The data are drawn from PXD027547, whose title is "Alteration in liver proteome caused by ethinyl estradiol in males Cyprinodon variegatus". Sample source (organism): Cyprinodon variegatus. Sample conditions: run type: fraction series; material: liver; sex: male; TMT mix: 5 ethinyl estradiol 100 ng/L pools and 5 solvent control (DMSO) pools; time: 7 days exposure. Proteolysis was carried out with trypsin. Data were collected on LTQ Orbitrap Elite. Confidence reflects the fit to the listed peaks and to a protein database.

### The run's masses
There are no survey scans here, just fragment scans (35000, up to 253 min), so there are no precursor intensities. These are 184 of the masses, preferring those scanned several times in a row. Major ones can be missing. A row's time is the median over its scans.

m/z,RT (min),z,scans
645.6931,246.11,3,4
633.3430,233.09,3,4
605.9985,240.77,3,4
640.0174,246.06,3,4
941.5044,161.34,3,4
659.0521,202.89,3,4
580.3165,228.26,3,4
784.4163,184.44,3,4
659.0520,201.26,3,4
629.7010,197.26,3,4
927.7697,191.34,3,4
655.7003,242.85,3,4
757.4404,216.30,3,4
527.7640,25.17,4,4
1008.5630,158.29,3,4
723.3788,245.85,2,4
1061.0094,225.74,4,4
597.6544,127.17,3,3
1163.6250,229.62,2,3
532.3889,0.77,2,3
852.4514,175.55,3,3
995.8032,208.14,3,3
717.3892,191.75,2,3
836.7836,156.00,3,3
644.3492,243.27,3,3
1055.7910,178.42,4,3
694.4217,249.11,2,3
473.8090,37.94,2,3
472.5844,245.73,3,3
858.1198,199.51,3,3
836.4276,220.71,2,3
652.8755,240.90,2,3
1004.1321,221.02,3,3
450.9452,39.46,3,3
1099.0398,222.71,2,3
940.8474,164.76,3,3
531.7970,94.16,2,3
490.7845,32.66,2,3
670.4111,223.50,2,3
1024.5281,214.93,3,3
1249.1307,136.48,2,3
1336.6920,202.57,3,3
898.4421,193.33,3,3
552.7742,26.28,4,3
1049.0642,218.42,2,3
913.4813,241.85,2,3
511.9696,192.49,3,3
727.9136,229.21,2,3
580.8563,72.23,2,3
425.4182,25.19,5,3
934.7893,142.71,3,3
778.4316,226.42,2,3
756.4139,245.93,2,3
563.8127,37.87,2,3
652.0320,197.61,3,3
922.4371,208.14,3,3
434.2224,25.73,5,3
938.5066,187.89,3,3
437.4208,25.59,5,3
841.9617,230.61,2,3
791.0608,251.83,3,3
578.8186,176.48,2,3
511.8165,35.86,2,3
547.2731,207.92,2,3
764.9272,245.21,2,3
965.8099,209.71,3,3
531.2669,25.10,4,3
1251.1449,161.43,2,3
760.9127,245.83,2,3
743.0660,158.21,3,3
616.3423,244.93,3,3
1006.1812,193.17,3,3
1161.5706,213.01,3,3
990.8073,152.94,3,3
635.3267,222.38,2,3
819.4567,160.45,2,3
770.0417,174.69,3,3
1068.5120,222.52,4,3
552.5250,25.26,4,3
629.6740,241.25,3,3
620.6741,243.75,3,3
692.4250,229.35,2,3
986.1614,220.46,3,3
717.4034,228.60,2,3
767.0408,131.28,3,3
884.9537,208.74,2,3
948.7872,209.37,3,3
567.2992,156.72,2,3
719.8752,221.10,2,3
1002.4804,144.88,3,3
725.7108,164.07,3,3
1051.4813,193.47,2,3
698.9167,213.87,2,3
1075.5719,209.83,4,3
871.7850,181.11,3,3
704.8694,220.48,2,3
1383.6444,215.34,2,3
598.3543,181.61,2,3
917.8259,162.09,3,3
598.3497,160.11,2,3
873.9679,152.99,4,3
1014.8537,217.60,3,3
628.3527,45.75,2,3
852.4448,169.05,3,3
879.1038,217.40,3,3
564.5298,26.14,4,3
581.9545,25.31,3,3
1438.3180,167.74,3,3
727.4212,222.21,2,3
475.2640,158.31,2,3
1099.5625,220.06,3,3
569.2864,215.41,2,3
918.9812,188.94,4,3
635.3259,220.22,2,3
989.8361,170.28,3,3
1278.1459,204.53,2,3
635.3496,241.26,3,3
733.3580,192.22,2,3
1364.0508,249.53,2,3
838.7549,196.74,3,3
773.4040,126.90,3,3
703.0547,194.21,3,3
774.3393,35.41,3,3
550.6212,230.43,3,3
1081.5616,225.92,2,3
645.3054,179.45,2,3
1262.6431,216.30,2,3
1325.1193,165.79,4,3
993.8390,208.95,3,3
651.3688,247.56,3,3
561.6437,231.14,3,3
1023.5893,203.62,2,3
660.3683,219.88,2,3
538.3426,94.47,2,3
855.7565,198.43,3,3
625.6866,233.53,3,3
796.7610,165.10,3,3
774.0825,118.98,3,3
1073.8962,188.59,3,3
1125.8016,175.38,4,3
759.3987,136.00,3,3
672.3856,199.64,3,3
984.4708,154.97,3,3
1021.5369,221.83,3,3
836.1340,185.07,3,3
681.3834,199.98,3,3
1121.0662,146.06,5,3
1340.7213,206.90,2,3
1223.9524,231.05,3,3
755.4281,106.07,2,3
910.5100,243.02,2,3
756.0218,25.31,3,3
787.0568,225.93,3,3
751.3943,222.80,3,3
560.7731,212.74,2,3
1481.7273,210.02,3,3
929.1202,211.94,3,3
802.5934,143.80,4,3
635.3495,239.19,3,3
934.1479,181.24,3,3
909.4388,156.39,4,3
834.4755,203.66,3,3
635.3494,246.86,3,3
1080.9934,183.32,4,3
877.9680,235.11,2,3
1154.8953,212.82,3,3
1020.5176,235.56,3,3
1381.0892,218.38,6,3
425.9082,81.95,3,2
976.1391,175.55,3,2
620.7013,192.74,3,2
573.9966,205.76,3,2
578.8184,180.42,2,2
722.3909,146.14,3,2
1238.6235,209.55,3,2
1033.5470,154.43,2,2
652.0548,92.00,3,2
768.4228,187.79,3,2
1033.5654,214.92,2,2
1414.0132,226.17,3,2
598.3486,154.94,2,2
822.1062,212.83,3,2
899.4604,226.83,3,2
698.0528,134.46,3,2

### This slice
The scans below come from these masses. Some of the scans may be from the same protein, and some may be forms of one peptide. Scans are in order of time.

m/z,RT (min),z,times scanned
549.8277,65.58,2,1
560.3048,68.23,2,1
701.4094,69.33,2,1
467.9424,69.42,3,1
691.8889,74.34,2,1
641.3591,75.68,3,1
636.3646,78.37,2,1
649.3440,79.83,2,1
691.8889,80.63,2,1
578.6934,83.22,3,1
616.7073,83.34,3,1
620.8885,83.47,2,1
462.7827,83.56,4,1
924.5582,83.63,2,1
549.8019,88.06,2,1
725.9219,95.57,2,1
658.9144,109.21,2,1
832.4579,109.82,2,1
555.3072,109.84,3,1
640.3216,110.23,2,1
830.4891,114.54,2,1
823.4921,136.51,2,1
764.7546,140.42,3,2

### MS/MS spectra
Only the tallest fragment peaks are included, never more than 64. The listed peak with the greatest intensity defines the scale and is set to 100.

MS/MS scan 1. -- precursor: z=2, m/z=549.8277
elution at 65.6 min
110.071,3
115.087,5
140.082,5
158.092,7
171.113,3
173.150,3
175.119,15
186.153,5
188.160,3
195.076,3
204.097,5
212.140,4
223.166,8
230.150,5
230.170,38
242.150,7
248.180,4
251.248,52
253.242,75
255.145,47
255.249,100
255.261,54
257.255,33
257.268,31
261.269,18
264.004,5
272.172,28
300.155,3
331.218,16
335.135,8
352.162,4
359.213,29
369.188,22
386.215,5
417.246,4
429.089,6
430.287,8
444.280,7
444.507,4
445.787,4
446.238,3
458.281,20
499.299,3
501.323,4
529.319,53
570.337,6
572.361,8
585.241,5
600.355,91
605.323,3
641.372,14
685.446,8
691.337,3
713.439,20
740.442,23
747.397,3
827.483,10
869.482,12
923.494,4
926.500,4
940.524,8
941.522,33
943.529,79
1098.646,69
Peaks accounted for: 175.119 -> y1, 272.172 -> y2, 386.215 -> y3, 499.299 -> y4, 570.337 -> y5, 641.372 -> y6, 740.442 -> y7, 359.213 -> b1, 458.281 -> b2, 529.319 -> b3, 600.355 -> b4, 713.439 -> b5, 827.483 -> b6, 158.092 -> y1-NH3, 255.145 -> y2-NH3, 369.188 -> y3-NH3, 331.218 -> a1, 430.287 -> a2, 501.323 -> a3, 572.361 -> a4, 685.446 -> a5, 1098.646 -> p, 242.150 -> int. VAA, 230.170 -> tag ion
Hits:
  [TMT6plex]-EVAAINPR | 0.99
Protein: Glutathione S-transferase rho (A0A3Q2E7J5)

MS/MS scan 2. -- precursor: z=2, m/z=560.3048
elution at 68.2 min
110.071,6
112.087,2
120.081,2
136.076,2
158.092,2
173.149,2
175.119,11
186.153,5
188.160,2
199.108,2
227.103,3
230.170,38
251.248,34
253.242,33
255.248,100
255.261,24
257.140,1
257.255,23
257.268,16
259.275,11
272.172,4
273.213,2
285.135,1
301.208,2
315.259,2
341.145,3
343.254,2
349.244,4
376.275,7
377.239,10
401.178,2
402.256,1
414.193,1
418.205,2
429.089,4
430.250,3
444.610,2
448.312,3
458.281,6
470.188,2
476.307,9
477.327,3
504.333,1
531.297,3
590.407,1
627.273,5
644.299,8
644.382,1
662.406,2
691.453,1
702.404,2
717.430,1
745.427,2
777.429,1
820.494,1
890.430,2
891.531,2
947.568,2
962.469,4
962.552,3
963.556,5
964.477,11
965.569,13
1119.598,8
Peaks accounted for: none
Hits: unassigned

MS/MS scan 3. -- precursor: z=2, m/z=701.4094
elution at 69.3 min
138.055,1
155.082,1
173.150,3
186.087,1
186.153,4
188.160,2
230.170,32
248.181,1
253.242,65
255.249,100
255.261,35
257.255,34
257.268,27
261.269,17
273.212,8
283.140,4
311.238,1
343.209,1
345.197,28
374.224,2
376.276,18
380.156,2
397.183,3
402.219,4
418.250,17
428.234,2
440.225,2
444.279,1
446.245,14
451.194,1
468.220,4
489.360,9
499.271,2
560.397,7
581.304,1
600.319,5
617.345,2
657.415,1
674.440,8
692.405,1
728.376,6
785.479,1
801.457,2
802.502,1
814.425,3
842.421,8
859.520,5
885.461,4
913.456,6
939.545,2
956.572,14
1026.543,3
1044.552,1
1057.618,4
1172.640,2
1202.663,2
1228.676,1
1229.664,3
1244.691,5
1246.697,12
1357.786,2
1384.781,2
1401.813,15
Peaks accounted for: 376.276 -> y1, 489.360 -> y2, 560.397 -> y3, 674.440 -> y4, 802.502 -> y5, 859.520 -> y6, 956.572 -> y7, 1057.618 -> y8, 345.197 -> b1, 446.245 -> b2, 600.319 -> b4, 728.376 -> b5, 842.421 -> b6, 913.456 -> b7, 1026.543 -> b8, 657.415 -> y4-NH3, 785.479 -> y5-NH3, 939.545 -> y7-NH3, 428.234 -> b2-H2O, 418.250 -> a2, 814.425 -> a6, 885.461 -> a7, 692.405 -> p-H2O 2+, 1401.813 -> p, 283.140 -> int. PGQ, 397.183 -> int. PGQN, 468.220 -> int. PGQNA, 581.304 -> int. PGQNAL, 230.170 -> tag ion
Hits:
  [TMT6plex]-DTPGQNALK[TMT6plex] | 0.99
Protein: Glutathione S-transferase rho (A0A3Q2E7J5)

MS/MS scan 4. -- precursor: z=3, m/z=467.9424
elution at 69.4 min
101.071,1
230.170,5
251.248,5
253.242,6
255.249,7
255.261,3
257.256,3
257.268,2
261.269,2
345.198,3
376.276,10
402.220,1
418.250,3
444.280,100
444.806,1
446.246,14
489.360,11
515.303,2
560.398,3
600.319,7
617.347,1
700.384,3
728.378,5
The same neutral mass as scan 3, in a different charge state and at about the same time. The peaks in common include that scan's b1, b2, b4, b5, y1, y2 and y3.
Peaks accounted for: 376.276 -> y1, 489.360 -> y2, 560.398 -> y3, 345.198 -> b1, 446.246 -> b2, 600.319 -> b4, 728.378 -> b5, 418.250 -> a2, 515.303 -> a3, 700.384 -> a5, 101.071 -> imm(Q), 230.170 -> tag ion
Hits:
  [TMT6plex]-DTPGQNALK[TMT6plex] | 0.99
Protein: Glutathione S-transferase rho (A0A3Q2E7J5)

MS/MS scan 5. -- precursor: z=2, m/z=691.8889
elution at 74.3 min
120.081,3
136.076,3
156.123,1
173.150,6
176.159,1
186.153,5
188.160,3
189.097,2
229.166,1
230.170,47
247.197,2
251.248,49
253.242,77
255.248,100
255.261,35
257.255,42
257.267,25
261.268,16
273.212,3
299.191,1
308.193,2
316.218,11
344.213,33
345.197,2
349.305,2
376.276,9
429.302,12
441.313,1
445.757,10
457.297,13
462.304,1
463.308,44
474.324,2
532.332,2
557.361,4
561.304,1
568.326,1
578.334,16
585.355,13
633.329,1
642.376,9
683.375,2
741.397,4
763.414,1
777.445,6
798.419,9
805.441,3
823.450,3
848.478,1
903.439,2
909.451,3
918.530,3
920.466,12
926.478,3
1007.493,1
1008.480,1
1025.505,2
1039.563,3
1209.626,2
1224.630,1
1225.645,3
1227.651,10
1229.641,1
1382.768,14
Peaks accounted for: 376.276 -> y1, 463.308 -> y2, 578.334 -> y3, 741.397 -> y4, 798.419 -> y5, 926.478 -> y6, 1039.563 -> y7, 344.213 -> b1, 457.297 -> b2, 585.355 -> b3, 642.376 -> b4, 805.441 -> b5, 920.466 -> b6, 1007.493 -> b7, 561.304 -> y3-NH3, 909.451 -> y6-NH3, 568.326 -> b3-NH3, 903.439 -> b6-NH3, 316.218 -> a1, 429.302 -> a2, 557.361 -> a3, 777.445 -> a5, 683.375 -> p-NH3 2+, 1382.768 -> p, 136.076 -> imm(Y), 230.170 -> tag ion
Hits:
  [TMT6plex]-NLQGYN[Deamidated]SK[TMT6plex] | 0.99
Protein: Glutathione S-transferase rho (A0A3Q2E7J5)

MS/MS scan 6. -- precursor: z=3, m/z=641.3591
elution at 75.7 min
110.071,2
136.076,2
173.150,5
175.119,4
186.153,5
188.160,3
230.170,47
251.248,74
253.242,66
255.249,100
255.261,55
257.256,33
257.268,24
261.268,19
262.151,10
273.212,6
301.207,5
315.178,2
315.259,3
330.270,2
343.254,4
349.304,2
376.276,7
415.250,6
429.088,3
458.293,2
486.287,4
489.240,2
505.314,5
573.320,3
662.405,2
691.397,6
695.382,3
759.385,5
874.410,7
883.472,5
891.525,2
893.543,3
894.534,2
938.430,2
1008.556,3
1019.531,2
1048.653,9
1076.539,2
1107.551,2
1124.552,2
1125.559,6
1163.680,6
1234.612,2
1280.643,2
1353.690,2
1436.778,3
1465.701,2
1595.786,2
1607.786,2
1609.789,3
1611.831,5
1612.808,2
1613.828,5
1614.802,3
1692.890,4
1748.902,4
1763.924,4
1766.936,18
Peaks accounted for: 376.276 -> y1, 505.314 -> y2, 691.397 -> y3, 1048.653 -> y4, 1163.680 -> y5, 1436.778 -> y8, 301.207 -> b1, 415.250 -> b2, 486.287 -> b3, 573.320 -> b4, 759.385 -> b6, 874.410 -> b7, 273.212 -> a1, 458.293 -> a3, 230.170 -> tag ion
Hits:
  [TMT6plex]-ANASADDK[TMT6plex]WEK[TMT6plex] | 0.90
Protein: Vacuolar protein sorting-associated protein 35 (A0A3Q2EAN4)

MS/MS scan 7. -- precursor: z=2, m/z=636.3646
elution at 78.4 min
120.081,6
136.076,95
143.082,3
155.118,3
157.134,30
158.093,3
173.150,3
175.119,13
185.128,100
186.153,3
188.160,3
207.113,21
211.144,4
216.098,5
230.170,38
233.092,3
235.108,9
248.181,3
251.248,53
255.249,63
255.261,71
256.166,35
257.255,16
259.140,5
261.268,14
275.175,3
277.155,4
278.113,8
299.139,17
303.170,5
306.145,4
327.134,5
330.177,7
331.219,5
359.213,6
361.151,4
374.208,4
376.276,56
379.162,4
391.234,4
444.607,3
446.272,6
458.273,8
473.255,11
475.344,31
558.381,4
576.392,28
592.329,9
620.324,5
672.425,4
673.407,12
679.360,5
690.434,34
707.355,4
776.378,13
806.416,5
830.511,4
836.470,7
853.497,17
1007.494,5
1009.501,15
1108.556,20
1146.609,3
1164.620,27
Peaks accounted for: 376.276 -> y1, 475.344 -> y2, 576.392 -> y3, 690.434 -> y4, 853.497 -> y5, 185.128 -> b2, 256.166 -> b3, 558.381 -> y3-H2O, 672.425 -> y4-H2O, 673.407 -> y4-NH3, 836.470 -> y5-NH3, 157.134 -> a2, 143.082 -> int. AA, 207.113 -> int. AY-CO, 216.098 -> int. NT, 235.108 -> int. AY, 278.113 -> int. YN, 299.139 -> int. YY-CO, 306.145 -> int. AAY, 327.134 -> int. YY, 361.151 -> int. YNT-H2O, 379.162 -> int. YNT, 136.076 -> imm(Y), 230.170 -> tag ion
Hits:
  LAAYYNTVK[TMT6plex] | 0.99
Protein: Glutathione S-transferase rho (A0A3Q2E7J5)

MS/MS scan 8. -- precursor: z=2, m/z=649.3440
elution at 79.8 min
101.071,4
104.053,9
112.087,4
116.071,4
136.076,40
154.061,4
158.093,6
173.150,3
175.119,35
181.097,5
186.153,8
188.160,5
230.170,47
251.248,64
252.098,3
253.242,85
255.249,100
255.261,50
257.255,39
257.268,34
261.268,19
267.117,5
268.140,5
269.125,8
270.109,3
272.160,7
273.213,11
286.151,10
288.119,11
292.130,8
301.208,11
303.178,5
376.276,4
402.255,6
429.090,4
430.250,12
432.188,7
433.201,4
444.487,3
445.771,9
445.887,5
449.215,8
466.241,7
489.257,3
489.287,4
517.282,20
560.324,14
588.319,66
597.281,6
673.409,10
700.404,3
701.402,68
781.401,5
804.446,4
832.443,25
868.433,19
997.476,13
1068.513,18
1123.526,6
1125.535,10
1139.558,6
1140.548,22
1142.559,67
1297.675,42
Peaks accounted for: 175.119 -> y1, 303.178 -> y2, 466.241 -> y3, 597.281 -> y4, 781.401 -> y6, 868.433 -> y7, 997.476 -> y8, 301.208 -> b1, 430.250 -> b2, 517.282 -> b3, 588.319 -> b4, 701.402 -> b5, 832.443 -> b6, 158.093 -> y1-NH3, 286.151 -> y2-NH3, 449.215 -> y3-NH3, 273.213 -> a1, 402.255 -> a2, 489.287 -> a3, 560.324 -> a4, 673.409 -> a5, 804.446 -> a6, 1297.675 -> p, 270.109 -> int. ESA-H2O, 272.160 -> int. SAL, 288.119 -> int. ESA, 101.071 -> imm(Q), 104.053 -> imm(M), 112.087 -> imm(R-NH3), 136.076 -> imm(Y), 230.170 -> tag ion
Hits:
  [TMT6plex]-AESALMYQR | 0.99
Protein: Glutathione S-transferase rho (A0A3Q2E7J5)

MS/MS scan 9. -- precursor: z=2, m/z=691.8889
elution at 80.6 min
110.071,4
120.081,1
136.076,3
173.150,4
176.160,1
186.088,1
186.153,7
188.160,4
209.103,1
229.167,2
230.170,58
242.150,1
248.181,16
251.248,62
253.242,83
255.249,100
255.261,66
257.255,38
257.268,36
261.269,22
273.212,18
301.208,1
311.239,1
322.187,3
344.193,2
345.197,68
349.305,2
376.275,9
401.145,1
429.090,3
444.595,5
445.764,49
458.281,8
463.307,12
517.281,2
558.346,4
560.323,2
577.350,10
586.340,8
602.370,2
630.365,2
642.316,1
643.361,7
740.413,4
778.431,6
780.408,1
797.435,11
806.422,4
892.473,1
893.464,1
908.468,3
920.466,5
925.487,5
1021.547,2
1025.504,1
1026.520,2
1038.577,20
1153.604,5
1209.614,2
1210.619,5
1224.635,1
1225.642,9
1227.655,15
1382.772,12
Same precursor as scan 5, but 6 min later. A modification may sit on another residue here, which would move the fragments between the two sites. The peaks in common include that scan's b6, y1 and y2.
Peaks accounted for: 376.275 -> y1, 463.307 -> y2, 577.350 -> y3, 740.413 -> y4, 797.435 -> y5, 925.487 -> y6, 1038.577 -> y7, 345.197 -> b1, 458.281 -> b2, 586.340 -> b3, 643.361 -> b4, 806.422 -> b5, 920.466 -> b6, 560.323 -> y3-NH3, 780.408 -> y5-NH3, 908.468 -> y6-NH3, 1021.547 -> y7-NH3, 558.346 -> a3, 778.431 -> a5, 892.473 -> a6, 1382.772 -> p, 136.076 -> imm(Y), 230.170 -> tag ion
Hits:
  [TMT6plex]-N[Deamidated]LQGYNSK[TMT6plex] | 0.99
Protein: Glutathione S-transferase rho (A0A3Q2E7J5)

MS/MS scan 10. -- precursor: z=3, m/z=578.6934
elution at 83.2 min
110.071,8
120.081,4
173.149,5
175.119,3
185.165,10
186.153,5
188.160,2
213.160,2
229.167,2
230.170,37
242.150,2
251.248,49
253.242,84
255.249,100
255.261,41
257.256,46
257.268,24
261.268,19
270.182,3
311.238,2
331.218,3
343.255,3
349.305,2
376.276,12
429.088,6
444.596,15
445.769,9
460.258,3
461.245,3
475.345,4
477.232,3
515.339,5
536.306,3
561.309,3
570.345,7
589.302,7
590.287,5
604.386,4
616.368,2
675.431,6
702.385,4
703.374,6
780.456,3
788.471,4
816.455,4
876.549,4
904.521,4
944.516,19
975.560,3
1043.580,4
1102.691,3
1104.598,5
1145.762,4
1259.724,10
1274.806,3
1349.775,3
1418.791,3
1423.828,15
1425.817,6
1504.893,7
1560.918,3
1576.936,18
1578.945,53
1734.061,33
Peaks accounted for: 376.276 -> y1, 475.345 -> y2, 604.386 -> y3, 675.431 -> y4, 1145.762 -> y6, 1274.806 -> y7, 331.218 -> b1, 460.258 -> b2, 589.302 -> b3, 702.385 -> b4, 1259.724 -> b7, 561.309 -> a3, 1734.061 -> p, 230.170 -> tag ion
Hits:
  [TMT6plex]-TEELK[TMT6plex]AEVK[TMT6plex] | 0.90
Protein: Glutathione S-transferase rho (A0A3Q2E7J5)

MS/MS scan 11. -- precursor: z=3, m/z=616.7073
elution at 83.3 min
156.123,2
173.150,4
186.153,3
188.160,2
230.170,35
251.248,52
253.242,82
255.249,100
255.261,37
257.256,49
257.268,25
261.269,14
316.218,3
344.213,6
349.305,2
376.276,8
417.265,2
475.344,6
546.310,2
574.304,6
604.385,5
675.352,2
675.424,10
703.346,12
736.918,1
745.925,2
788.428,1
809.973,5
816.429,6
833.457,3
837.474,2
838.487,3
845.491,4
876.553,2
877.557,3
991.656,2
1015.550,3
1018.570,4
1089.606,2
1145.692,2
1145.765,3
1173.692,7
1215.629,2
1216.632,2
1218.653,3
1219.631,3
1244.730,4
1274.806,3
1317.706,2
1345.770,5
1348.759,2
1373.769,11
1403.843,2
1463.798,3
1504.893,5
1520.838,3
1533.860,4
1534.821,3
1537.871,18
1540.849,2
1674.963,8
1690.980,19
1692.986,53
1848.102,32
Against scan 10, this peptide measures about 114.04 Da heavier. Recurring here: scan 10's y1, y2, y3, y4, y6 and y7. Shifted by that mass: that scan's b2 to 574.304 (b3 here), b3 to 703.346 (b4 here), b4 to 816.429 (b5 here), b7 to 1373.769 (b8 here).
Peaks accounted for: 376.276 -> y1, 475.344 -> y2, 604.385 -> y3, 675.424 -> y4, 1145.765 -> y6, 1274.806 -> y7, 1403.843 -> y8, 1504.893 -> y9, 344.213 -> b1, 574.304 -> b3, 703.346 -> b4, 816.429 -> b5, 1173.692 -> b6, 1244.730 -> b7, 1373.769 -> b8, 736.918 -> b9 2+, 316.218 -> a1, 417.265 -> a2, 546.310 -> a3, 675.352 -> a4, 1145.692 -> a6, 1345.770 -> a8, 1848.102 -> p, 230.170 -> tag ion
Hits:
  [TMT6plex]-NTEELK[TMT6plex]AEVK[TMT6plex] | 0.90
Protein: Glutathione S-transferase rho (A0A3Q2E7J5)

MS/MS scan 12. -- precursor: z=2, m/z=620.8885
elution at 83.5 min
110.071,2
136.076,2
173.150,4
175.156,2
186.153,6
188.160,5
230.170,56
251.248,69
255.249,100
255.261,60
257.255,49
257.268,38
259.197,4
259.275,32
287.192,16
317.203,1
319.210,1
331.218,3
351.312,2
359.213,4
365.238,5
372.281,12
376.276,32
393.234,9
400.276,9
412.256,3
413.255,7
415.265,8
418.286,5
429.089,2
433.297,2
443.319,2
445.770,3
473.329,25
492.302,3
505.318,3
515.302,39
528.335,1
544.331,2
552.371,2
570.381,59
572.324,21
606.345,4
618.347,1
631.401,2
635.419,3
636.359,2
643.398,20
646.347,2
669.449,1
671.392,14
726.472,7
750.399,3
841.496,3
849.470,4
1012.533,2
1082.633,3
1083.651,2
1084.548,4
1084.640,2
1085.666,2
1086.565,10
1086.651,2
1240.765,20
Peaks accounted for: 376.276 -> y1, 473.329 -> y2, 570.381 -> y3, 669.449 -> y4, 726.472 -> y5, 841.496 -> y6, 287.192 -> b1, 400.276 -> b2, 515.302 -> b3, 572.324 -> b4, 671.392 -> b5, 552.371 -> y3-H2O, 259.197 -> a1, 372.281 -> a2, 544.331 -> a4, 643.398 -> a5, 1240.765 -> p, 230.170 -> tag ion
Hits:
  [TMT6plex]-GIN[Deamidated]GVPPK[TMT6plex] | 0.99
Protein: Large ribosomal subunit protein uL30 (A0A3Q2CRE4)

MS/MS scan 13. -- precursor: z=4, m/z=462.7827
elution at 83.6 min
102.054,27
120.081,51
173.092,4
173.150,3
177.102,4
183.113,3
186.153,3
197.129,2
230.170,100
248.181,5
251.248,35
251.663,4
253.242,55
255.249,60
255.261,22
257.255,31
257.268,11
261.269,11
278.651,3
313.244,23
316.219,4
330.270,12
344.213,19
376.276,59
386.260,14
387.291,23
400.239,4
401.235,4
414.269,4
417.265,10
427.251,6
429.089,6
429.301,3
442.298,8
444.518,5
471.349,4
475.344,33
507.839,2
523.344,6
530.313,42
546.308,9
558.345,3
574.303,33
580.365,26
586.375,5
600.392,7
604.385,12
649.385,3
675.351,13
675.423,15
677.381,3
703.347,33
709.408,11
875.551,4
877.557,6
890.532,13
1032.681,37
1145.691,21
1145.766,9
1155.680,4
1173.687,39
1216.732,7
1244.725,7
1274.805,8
Same neutral mass as scan 11, in a different charge state and at about the same time. The peaks in common include scan 11's b6, b7, y1, y2, y3, y4, y6 and y7.
Peaks accounted for: 376.276 -> y1, 475.344 -> y2, 604.385 -> y3, 675.423 -> y4, 1032.681 -> y5, 1145.766 -> y6, 1274.805 -> y7, 344.213 -> b1, 574.303 -> b3, 703.347 -> b4, 1173.687 -> b6, 1244.725 -> b7, 586.375 -> y3-H2O, 507.839 -> y5-H2O 2+, 427.251 -> b2-H2O, 1155.680 -> b6-H2O, 316.219 -> a1, 417.265 -> a2, 546.308 -> a3, 675.351 -> a4, 1145.691 -> a6, 1216.732 -> a7, 558.345 -> int. K[TMT6plex]AE, 600.392 -> int. ELK[TMT6plex], 102.054 -> imm(E), 230.170 -> tag ion
Hits:
  [TMT6plex]-NTEELK[TMT6plex]AEVK[TMT6plex] | 0.99
Protein: Glutathione S-transferase rho (A0A3Q2E7J5)

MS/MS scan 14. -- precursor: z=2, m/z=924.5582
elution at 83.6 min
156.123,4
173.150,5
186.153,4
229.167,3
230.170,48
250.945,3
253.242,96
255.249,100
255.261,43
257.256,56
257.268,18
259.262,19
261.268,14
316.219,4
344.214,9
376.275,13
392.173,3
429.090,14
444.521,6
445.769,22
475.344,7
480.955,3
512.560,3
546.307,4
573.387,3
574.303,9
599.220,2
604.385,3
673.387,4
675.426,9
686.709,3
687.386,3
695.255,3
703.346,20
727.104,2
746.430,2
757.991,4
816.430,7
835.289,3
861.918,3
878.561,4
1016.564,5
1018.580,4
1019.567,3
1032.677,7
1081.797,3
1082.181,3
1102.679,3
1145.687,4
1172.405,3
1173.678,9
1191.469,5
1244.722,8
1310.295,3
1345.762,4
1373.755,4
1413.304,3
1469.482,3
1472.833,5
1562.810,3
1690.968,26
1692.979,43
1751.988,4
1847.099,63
Same neutral mass as scan 13, at another charge and at about the same time. Shared peaks include that scan's b4, b6, b7, y1, y2, y3, y4 and y5.
Peaks accounted for: 376.275 -> y1, 475.344 -> y2, 604.385 -> y3, 675.426 -> y4, 1032.677 -> y5, 573.387 -> y6 2+, 344.214 -> b1, 574.303 -> b3, 703.346 -> b4, 816.430 -> b5, 1173.678 -> b6, 1244.722 -> b7, 1373.755 -> b8, 687.386 -> b8 2+, 1472.833 -> b9, 316.219 -> a1, 546.307 -> a3, 1145.687 -> a6, 1345.762 -> a8, 230.170 -> tag ion
Hits:
  [TMT6plex]-NTEELK[TMT6plex]AEVK[TMT6plex] | 0.99
Protein: Glutathione S-transferase rho (A0A3Q2E7J5)

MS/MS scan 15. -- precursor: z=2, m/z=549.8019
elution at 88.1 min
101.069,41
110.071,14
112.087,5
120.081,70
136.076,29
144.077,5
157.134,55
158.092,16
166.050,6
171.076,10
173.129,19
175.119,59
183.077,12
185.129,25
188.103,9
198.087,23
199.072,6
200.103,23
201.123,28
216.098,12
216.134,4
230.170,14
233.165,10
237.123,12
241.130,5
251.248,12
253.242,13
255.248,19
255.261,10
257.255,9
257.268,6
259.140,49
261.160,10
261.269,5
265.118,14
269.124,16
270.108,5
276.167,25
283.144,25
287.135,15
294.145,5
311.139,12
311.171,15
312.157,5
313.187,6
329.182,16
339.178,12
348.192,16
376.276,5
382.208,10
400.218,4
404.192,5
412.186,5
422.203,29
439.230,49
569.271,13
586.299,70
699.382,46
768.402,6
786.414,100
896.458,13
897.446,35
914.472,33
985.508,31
Peaks accounted for: 175.119 -> y1, 276.167 -> y2, 439.230 -> y3, 586.299 -> y4, 699.382 -> y5, 786.414 -> y6, 914.472 -> y7, 985.508 -> y8, 185.129 -> b2, 313.187 -> b3, 400.218 -> b4, 158.092 -> y1-NH3, 259.140 -> y2-NH3, 422.203 -> y3-NH3, 569.271 -> y4-NH3, 768.402 -> y6-H2O, 896.458 -> y7-H2O, 897.446 -> y7-NH3, 382.208 -> b4-H2O, 157.134 -> a2, 173.129 -> int. SL-CO, 188.103 -> int. QS-CO, 198.087 -> int. QS-H2O, 200.103 -> int. AQ, 201.123 -> int. SL, 216.098 -> int. QS, 233.165 -> int. LF-CO, 237.123 -> int. YT-CO, 261.160 -> int. LF, 265.118 -> int. YT, 269.124 -> int. AQS-H2O, 283.144 -> int. FY-CO, 287.135 -> int. AQS, 311.139 -> int. FY, 311.171 -> int. QSL-H2O, 329.182 -> int. QSL, 348.192 -> int. SLF, 412.186 -> int. FYT, 112.087 -> imm(R-NH3), 120.081 -> imm(F), 136.076 -> imm(Y)
Hits:
  LAQSLFYTR | 0.99
Protein: Glutathione S-transferase rho (A0A3Q2E7J5)

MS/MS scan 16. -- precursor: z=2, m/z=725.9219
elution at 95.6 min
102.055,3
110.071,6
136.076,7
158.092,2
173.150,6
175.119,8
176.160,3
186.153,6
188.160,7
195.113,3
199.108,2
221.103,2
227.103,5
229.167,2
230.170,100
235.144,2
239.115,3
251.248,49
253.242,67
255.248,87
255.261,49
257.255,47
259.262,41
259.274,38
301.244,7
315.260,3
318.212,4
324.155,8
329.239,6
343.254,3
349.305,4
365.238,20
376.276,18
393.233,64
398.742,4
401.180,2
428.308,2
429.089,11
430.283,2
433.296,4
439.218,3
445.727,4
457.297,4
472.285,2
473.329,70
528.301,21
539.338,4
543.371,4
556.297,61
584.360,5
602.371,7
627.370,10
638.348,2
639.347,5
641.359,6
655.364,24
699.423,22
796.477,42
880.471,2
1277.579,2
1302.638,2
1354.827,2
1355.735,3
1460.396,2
Peaks accounted for: 376.276 -> y1, 473.329 -> y2, 602.371 -> y3, 699.423 -> y4, 796.477 -> y5, 398.742 -> y5 2+, 393.233 -> b1, 556.297 -> b2, 655.364 -> b3, 584.360 -> y3-H2O, 365.238 -> a1, 528.301 -> a2, 627.370 -> a3, 324.155 -> int. PPE, 102.055 -> imm(E), 136.076 -> imm(Y), 230.170 -> tag ion
Hits:
  [TMT6plex]-YYVPPEPK[TMT6plex] | 0.99
Protein: Large ribosomal subunit protein uL30 (A0A3Q2CRE4)

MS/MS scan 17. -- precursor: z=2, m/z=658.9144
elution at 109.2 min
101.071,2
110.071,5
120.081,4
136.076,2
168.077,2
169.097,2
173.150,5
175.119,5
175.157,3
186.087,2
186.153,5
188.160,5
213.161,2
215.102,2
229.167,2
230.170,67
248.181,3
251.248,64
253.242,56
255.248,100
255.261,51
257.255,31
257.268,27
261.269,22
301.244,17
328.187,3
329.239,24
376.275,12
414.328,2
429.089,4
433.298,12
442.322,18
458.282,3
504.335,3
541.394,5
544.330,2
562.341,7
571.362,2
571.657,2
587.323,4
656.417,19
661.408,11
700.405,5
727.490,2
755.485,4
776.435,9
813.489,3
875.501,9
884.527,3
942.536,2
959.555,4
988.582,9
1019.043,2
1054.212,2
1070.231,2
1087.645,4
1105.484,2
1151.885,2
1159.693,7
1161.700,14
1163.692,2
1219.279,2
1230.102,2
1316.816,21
Peaks accounted for: 376.275 -> y1, 433.298 -> y2, 562.341 -> y3, 661.408 -> y4, 776.435 -> y5, 875.501 -> y6, 988.582 -> y7, 329.239 -> b1, 442.322 -> b2, 541.394 -> b3, 656.417 -> b4, 755.485 -> b5, 884.527 -> b6, 544.330 -> y3-H2O, 301.244 -> a1, 414.328 -> a2, 727.490 -> a5, 1316.816 -> p, 328.187 -> int. LVD, 230.170 -> tag ion
Hits:
  [TMT6plex]-VLVDVEGK[TMT6plex] | 0.99
Protein: Small ribosomal subunit protein mS25 (A0A3Q2FTT0)

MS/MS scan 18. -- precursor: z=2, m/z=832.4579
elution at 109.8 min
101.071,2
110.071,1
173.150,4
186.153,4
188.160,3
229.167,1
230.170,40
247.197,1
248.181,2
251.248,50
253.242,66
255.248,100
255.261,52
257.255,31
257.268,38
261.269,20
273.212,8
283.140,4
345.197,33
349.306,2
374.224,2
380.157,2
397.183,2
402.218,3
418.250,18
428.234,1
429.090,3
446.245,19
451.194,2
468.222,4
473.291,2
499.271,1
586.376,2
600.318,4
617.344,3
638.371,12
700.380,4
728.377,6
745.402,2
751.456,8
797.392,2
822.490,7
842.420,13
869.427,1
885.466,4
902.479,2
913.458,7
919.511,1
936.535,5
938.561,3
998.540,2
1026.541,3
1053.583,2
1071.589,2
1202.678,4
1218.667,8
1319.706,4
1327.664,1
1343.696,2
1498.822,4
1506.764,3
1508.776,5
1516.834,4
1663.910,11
Compared with scan 4, this peptide measures about 262.10 Da heavier. The peaks in common include that scan's b1, b2, b4 and b5. Moved by the same mass: scan 4's y1 to 638.371 (y3 here), y2 to 751.456 (y4 here), y3 to 822.490 (y5 here).
Peaks accounted for: 638.371 -> y3, 751.456 -> y4, 822.490 -> y5, 936.535 -> y6, 1218.667 -> y9, 1319.706 -> y10, 345.197 -> b1, 446.245 -> b2, 600.318 -> b4, 728.377 -> b5, 842.420 -> b6, 913.458 -> b7, 1026.541 -> b8, 1498.822 -> b10, 919.511 -> y6-NH3, 428.234 -> b2-H2O, 418.250 -> a2, 700.380 -> a5, 885.466 -> a7, 998.540 -> a8, 1663.910 -> p, 283.140 -> int. PGQ, 397.183 -> int. PGQN, 468.222 -> int. PGQNA, 586.376 -> int. LK[TMT6plex]D, 101.071 -> imm(Q), 230.170 -> tag ion
Hits:
  [TMT6plex]-DTPGQNALK[TMT6plex]DF | 0.99
Protein: Glutathione S-transferase rho (A0A3Q2E7J5)

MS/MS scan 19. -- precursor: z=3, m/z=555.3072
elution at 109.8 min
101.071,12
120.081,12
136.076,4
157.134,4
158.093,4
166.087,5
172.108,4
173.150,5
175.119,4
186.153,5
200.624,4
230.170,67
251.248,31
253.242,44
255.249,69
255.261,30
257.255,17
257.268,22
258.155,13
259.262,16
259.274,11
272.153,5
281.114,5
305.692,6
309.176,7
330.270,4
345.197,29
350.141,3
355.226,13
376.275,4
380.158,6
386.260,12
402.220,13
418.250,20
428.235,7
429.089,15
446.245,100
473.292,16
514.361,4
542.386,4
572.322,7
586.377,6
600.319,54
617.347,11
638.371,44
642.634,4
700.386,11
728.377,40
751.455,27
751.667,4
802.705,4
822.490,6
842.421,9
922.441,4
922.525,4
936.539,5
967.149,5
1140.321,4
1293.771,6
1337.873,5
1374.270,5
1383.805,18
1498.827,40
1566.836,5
Same neutral mass as scan 18, in a different charge state and at about the same time. The peaks in common include that scan's b4, b5, b6, b10, y3, y4, y5 and y6.
Peaks accounted for: 166.087 -> y1, 281.114 -> y2, 638.371 -> y3, 751.455 -> y4, 822.490 -> y5, 936.539 -> y6, 345.197 -> b1, 446.245 -> b2, 600.319 -> b4, 728.377 -> b5, 842.421 -> b6, 1383.805 -> b9, 1498.827 -> b10, 428.235 -> b2-H2O, 418.250 -> a2, 572.322 -> a4, 700.386 -> a5, 473.292 -> int. K[TMT6plex]D, 542.386 -> int. ALK[TMT6plex], 586.377 -> int. LK[TMT6plex]D, 101.071 -> imm(Q), 120.081 -> imm(F), 230.170 -> tag ion
Hits:
  [TMT6plex]-DTPGQNALK[TMT6plex]DF | 0.99
Protein: Glutathione S-transferase rho (A0A3Q2E7J5)

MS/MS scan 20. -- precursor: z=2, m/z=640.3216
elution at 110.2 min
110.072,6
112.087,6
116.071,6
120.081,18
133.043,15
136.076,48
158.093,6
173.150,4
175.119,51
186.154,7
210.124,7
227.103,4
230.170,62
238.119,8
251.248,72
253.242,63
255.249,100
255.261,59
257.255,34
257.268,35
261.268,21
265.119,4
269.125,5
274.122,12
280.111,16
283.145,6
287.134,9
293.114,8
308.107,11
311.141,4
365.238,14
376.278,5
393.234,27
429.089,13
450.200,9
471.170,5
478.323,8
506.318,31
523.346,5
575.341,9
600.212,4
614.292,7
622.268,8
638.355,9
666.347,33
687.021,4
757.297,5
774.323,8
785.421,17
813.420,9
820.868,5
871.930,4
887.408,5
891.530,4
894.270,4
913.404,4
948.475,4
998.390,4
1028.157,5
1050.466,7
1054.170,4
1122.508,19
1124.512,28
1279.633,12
Peaks accounted for: 175.119 -> y1, 614.292 -> y4, 774.323 -> y5, 887.408 -> y6, 393.234 -> b1, 506.318 -> b2, 666.347 -> b3, 813.420 -> b4, 158.093 -> y1-NH3, 287.134 -> y2-NH3, 450.200 -> y3-NH3, 757.297 -> y5-NH3, 365.238 -> a1, 478.323 -> a2, 638.355 -> a3, 785.421 -> a4, 1279.633 -> p, 471.170 -> int. C[Carbamidomethyl]FY, 600.212 -> int. C[Carbamidomethyl]FYE, 112.087 -> imm(R-NH3), 120.081 -> imm(F), 133.043 -> imm(C(cam)), 136.076 -> imm(Y), 230.170 -> tag ion
Hits:
  [TMT6plex]-YIC[Carbamidomethyl]FYER | 0.98
Protein: Vacuolar protein sorting-associated protein 35 (A0A3Q2EAN4)

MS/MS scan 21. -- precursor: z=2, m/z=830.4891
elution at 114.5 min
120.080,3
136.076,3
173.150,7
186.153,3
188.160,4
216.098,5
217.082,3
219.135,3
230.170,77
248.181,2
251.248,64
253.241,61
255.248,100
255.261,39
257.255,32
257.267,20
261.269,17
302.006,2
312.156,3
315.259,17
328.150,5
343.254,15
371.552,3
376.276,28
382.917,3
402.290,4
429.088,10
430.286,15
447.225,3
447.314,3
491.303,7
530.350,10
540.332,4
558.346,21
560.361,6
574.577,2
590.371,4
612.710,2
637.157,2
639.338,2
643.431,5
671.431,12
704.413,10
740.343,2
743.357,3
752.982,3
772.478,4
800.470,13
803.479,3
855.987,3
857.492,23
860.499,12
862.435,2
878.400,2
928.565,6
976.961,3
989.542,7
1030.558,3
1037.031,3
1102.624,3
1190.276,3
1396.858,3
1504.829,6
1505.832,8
Peaks accounted for: 376.276 -> y1, 491.303 -> y2, 590.371 -> y3, 704.413 -> y4, 803.479 -> y5, 860.499 -> y6, 989.542 -> y7, 1102.624 -> y8, 343.254 -> b1, 430.286 -> b2, 558.346 -> b3, 671.431 -> b4, 800.470 -> b5, 857.492 -> b6, 540.332 -> b3-H2O, 315.259 -> a1, 402.290 -> a2, 530.350 -> a3, 643.431 -> a4, 772.478 -> a5, 230.170 -> tag ion
Hits:
  [TMT6plex]-LSQLEGVNVDK[TMT6plex] | 0.99
Protein: Vacuolar protein sorting-associated protein 35 (A0A3Q2EAN4)

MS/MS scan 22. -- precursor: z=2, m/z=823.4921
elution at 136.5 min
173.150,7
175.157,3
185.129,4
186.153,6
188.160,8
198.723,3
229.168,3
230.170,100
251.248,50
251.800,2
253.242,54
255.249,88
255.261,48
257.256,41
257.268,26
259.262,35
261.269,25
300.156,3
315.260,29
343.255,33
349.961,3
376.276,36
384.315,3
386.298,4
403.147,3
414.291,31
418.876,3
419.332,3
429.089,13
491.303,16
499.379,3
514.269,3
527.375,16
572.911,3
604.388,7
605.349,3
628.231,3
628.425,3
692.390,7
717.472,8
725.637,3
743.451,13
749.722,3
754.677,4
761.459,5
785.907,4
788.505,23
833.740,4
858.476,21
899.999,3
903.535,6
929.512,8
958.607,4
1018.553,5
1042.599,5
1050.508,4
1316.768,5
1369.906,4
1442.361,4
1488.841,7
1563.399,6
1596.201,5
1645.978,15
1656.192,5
Peaks accounted for: 376.276 -> y1, 491.303 -> y2, 604.388 -> y3, 717.472 -> y4, 788.505 -> y5, 903.535 -> y6, 1018.553 -> y7, 343.255 -> b1, 414.291 -> b2, 527.375 -> b3, 628.425 -> b4, 743.451 -> b5, 858.476 -> b6, 929.512 -> b7, 1042.599 -> b8, 315.260 -> a1, 386.298 -> a2, 499.379 -> a3, 1645.978 -> p, 300.156 -> int. N[Deamidated]AL, 403.147 -> int. TDN[Deamidated]A, 230.170 -> tag ion
Hits:
  [TMT6plex]-IALTDN[Deamidated]ALIDK[TMT6plex] | 0.99
Protein: Large ribosomal subunit protein uL30 (A0A3Q2CRE4)

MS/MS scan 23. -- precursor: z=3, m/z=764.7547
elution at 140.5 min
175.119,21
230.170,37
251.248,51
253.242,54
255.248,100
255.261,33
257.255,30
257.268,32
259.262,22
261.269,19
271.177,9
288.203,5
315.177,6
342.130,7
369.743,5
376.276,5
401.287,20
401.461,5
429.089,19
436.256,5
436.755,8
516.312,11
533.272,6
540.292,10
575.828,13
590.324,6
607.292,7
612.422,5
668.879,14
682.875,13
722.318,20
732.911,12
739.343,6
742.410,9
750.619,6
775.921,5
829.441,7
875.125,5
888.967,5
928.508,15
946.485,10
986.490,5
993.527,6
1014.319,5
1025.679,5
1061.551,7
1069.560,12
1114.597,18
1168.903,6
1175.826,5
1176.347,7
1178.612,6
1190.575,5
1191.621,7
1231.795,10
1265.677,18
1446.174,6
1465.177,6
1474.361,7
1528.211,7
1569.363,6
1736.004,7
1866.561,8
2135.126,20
Peaks accounted for: 175.119 -> y1, 288.203 -> y2, 401.287 -> y3, 516.312 -> y4, 742.410 -> y6, 829.441 -> y7, 928.508 -> y8, 1114.597 -> y10, 607.292 -> b3, 722.318 -> b4, 540.292 -> b5 2+, 1265.677 -> b7, 682.875 -> b8 2+, 775.921 -> b10 2+, 888.967 -> b12 2+, 946.485 -> b13 2+, 271.177 -> y2-NH3, 342.130 -> int. PED, 230.170 -> tag ion
Hits:
  [TMT6plex]-FDDDK[TMT6plex]VSVVSPEDILR | 0.99
Protein: Ubiquitin carboxyl-terminal hydrolase (A0A3Q2G4A6)

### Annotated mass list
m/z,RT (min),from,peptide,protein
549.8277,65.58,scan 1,[TMT6plex]-EVAAINPR,Glutathione S-transferase rho (A0A3Q2E7J5)
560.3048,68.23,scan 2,unknown,-
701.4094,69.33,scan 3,[TMT6plex]-DTPGQNALK[TMT6plex],Glutathione S-transferase rho (A0A3Q2E7J5)
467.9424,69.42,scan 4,[TMT6plex]-DTPGQNALK[TMT6plex],Glutathione S-transferase rho (A0A3Q2E7J5)
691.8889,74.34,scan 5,[TMT6plex]-NLQGYN[Deamidated]SK[TMT6plex],Glutathione S-transferase rho (A0A3Q2E7J5)
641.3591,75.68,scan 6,[TMT6plex]-ANASADDK[TMT6plex]WEK[TMT6plex],Vacuolar protein sorting-associated protein 35 (A0A3Q2EAN4)
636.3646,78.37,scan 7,LAAYYNTVK[TMT6plex],Glutathione S-transferase rho (A0A3Q2E7J5)
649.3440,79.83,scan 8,[TMT6plex]-AESALMYQR,Glutathione S-transferase rho (A0A3Q2E7J5)
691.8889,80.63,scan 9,[TMT6plex]-N[Deamidated]LQGYNSK[TMT6plex],Glutathione S-transferase rho (A0A3Q2E7J5)
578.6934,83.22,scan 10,[TMT6plex]-TEELK[TMT6plex]AEVK[TMT6plex],Glutathione S-transferase rho (A0A3Q2E7J5)
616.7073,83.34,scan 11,[TMT6plex]-NTEELK[TMT6plex]AEVK[TMT6plex],Glutathione S-transferase rho (A0A3Q2E7J5)
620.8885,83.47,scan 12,[TMT6plex]-GIN[Deamidated]GVPPK[TMT6plex],Large ribosomal subunit protein uL30 (A0A3Q2CRE4)
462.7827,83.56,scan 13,[TMT6plex]-NTEELK[TMT6plex]AEVK[TMT6plex],Glutathione S-transferase rho (A0A3Q2E7J5)
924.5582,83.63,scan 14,[TMT6plex]-NTEELK[TMT6plex]AEVK[TMT6plex],Glutathione S-transferase rho (A0A3Q2E7J5)
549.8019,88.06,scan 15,LAQSLFYTR,Glutathione S-transferase rho (A0A3Q2E7J5)
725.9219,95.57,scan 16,[TMT6plex]-YYVPPEPK[TMT6plex],Large ribosomal subunit protein uL30 (A0A3Q2CRE4)
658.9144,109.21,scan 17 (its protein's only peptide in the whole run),[TMT6plex]-VLVDVEGK[TMT6plex],Small ribosomal subunit protein mS25 (A0A3Q2FTT0) (rests on one peptide)
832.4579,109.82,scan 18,[TMT6plex]-DTPGQNALK[TMT6plex]DF,Glutathione S-transferase rho (A0A3Q2E7J5)
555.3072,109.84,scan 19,[TMT6plex]-DTPGQNALK[TMT6plex]DF,Glutathione S-transferase rho (A0A3Q2E7J5)
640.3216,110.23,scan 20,[TMT6plex]-YIC[Carbamidomethyl]FYER,Vacuolar protein sorting-associated protein 35 (A0A3Q2EAN4)
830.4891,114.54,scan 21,[TMT6plex]-LSQLEGVNVDK[TMT6plex],Vacuolar protein sorting-associated protein 35 (A0A3Q2EAN4)
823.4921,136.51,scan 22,[TMT6plex]-IALTDN[Deamidated]ALIDK[TMT6plex],Large ribosomal subunit protein uL30 (A0A3Q2CRE4)
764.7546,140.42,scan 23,[TMT6plex]-FDDDK[TMT6plex]VSVVSPEDILR,Ubiquitin carboxyl-terminal hydrolase (A0A3Q2G4A6)

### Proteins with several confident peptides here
- Scans 1, 3, 4, 5, 7, 8, 9, 10, 11, 13, 14, 15, 18 and 19: 9 peptides of Glutathione S-transferase rho (A0A3Q2E7J5). These scans cover residues 72-79, 92-99, 139-147, 158-166, 181-190, 235-243 and 258-268 of its 268 residues.
- Scans 6, 20 and 21: 3 peptides of Vacuolar protein sorting-associated protein 35 (A0A3Q2EAN4). These scans cover residues 200-210, 518-528 and 700-706 of its 769 residues.
- Scans 12, 16 and 22: 3 peptides of Large ribosomal subunit protein uL30 (A0A3Q2CRE4). These scans cover residues 78-85, 94-101 and 164-174 of its 245 residues.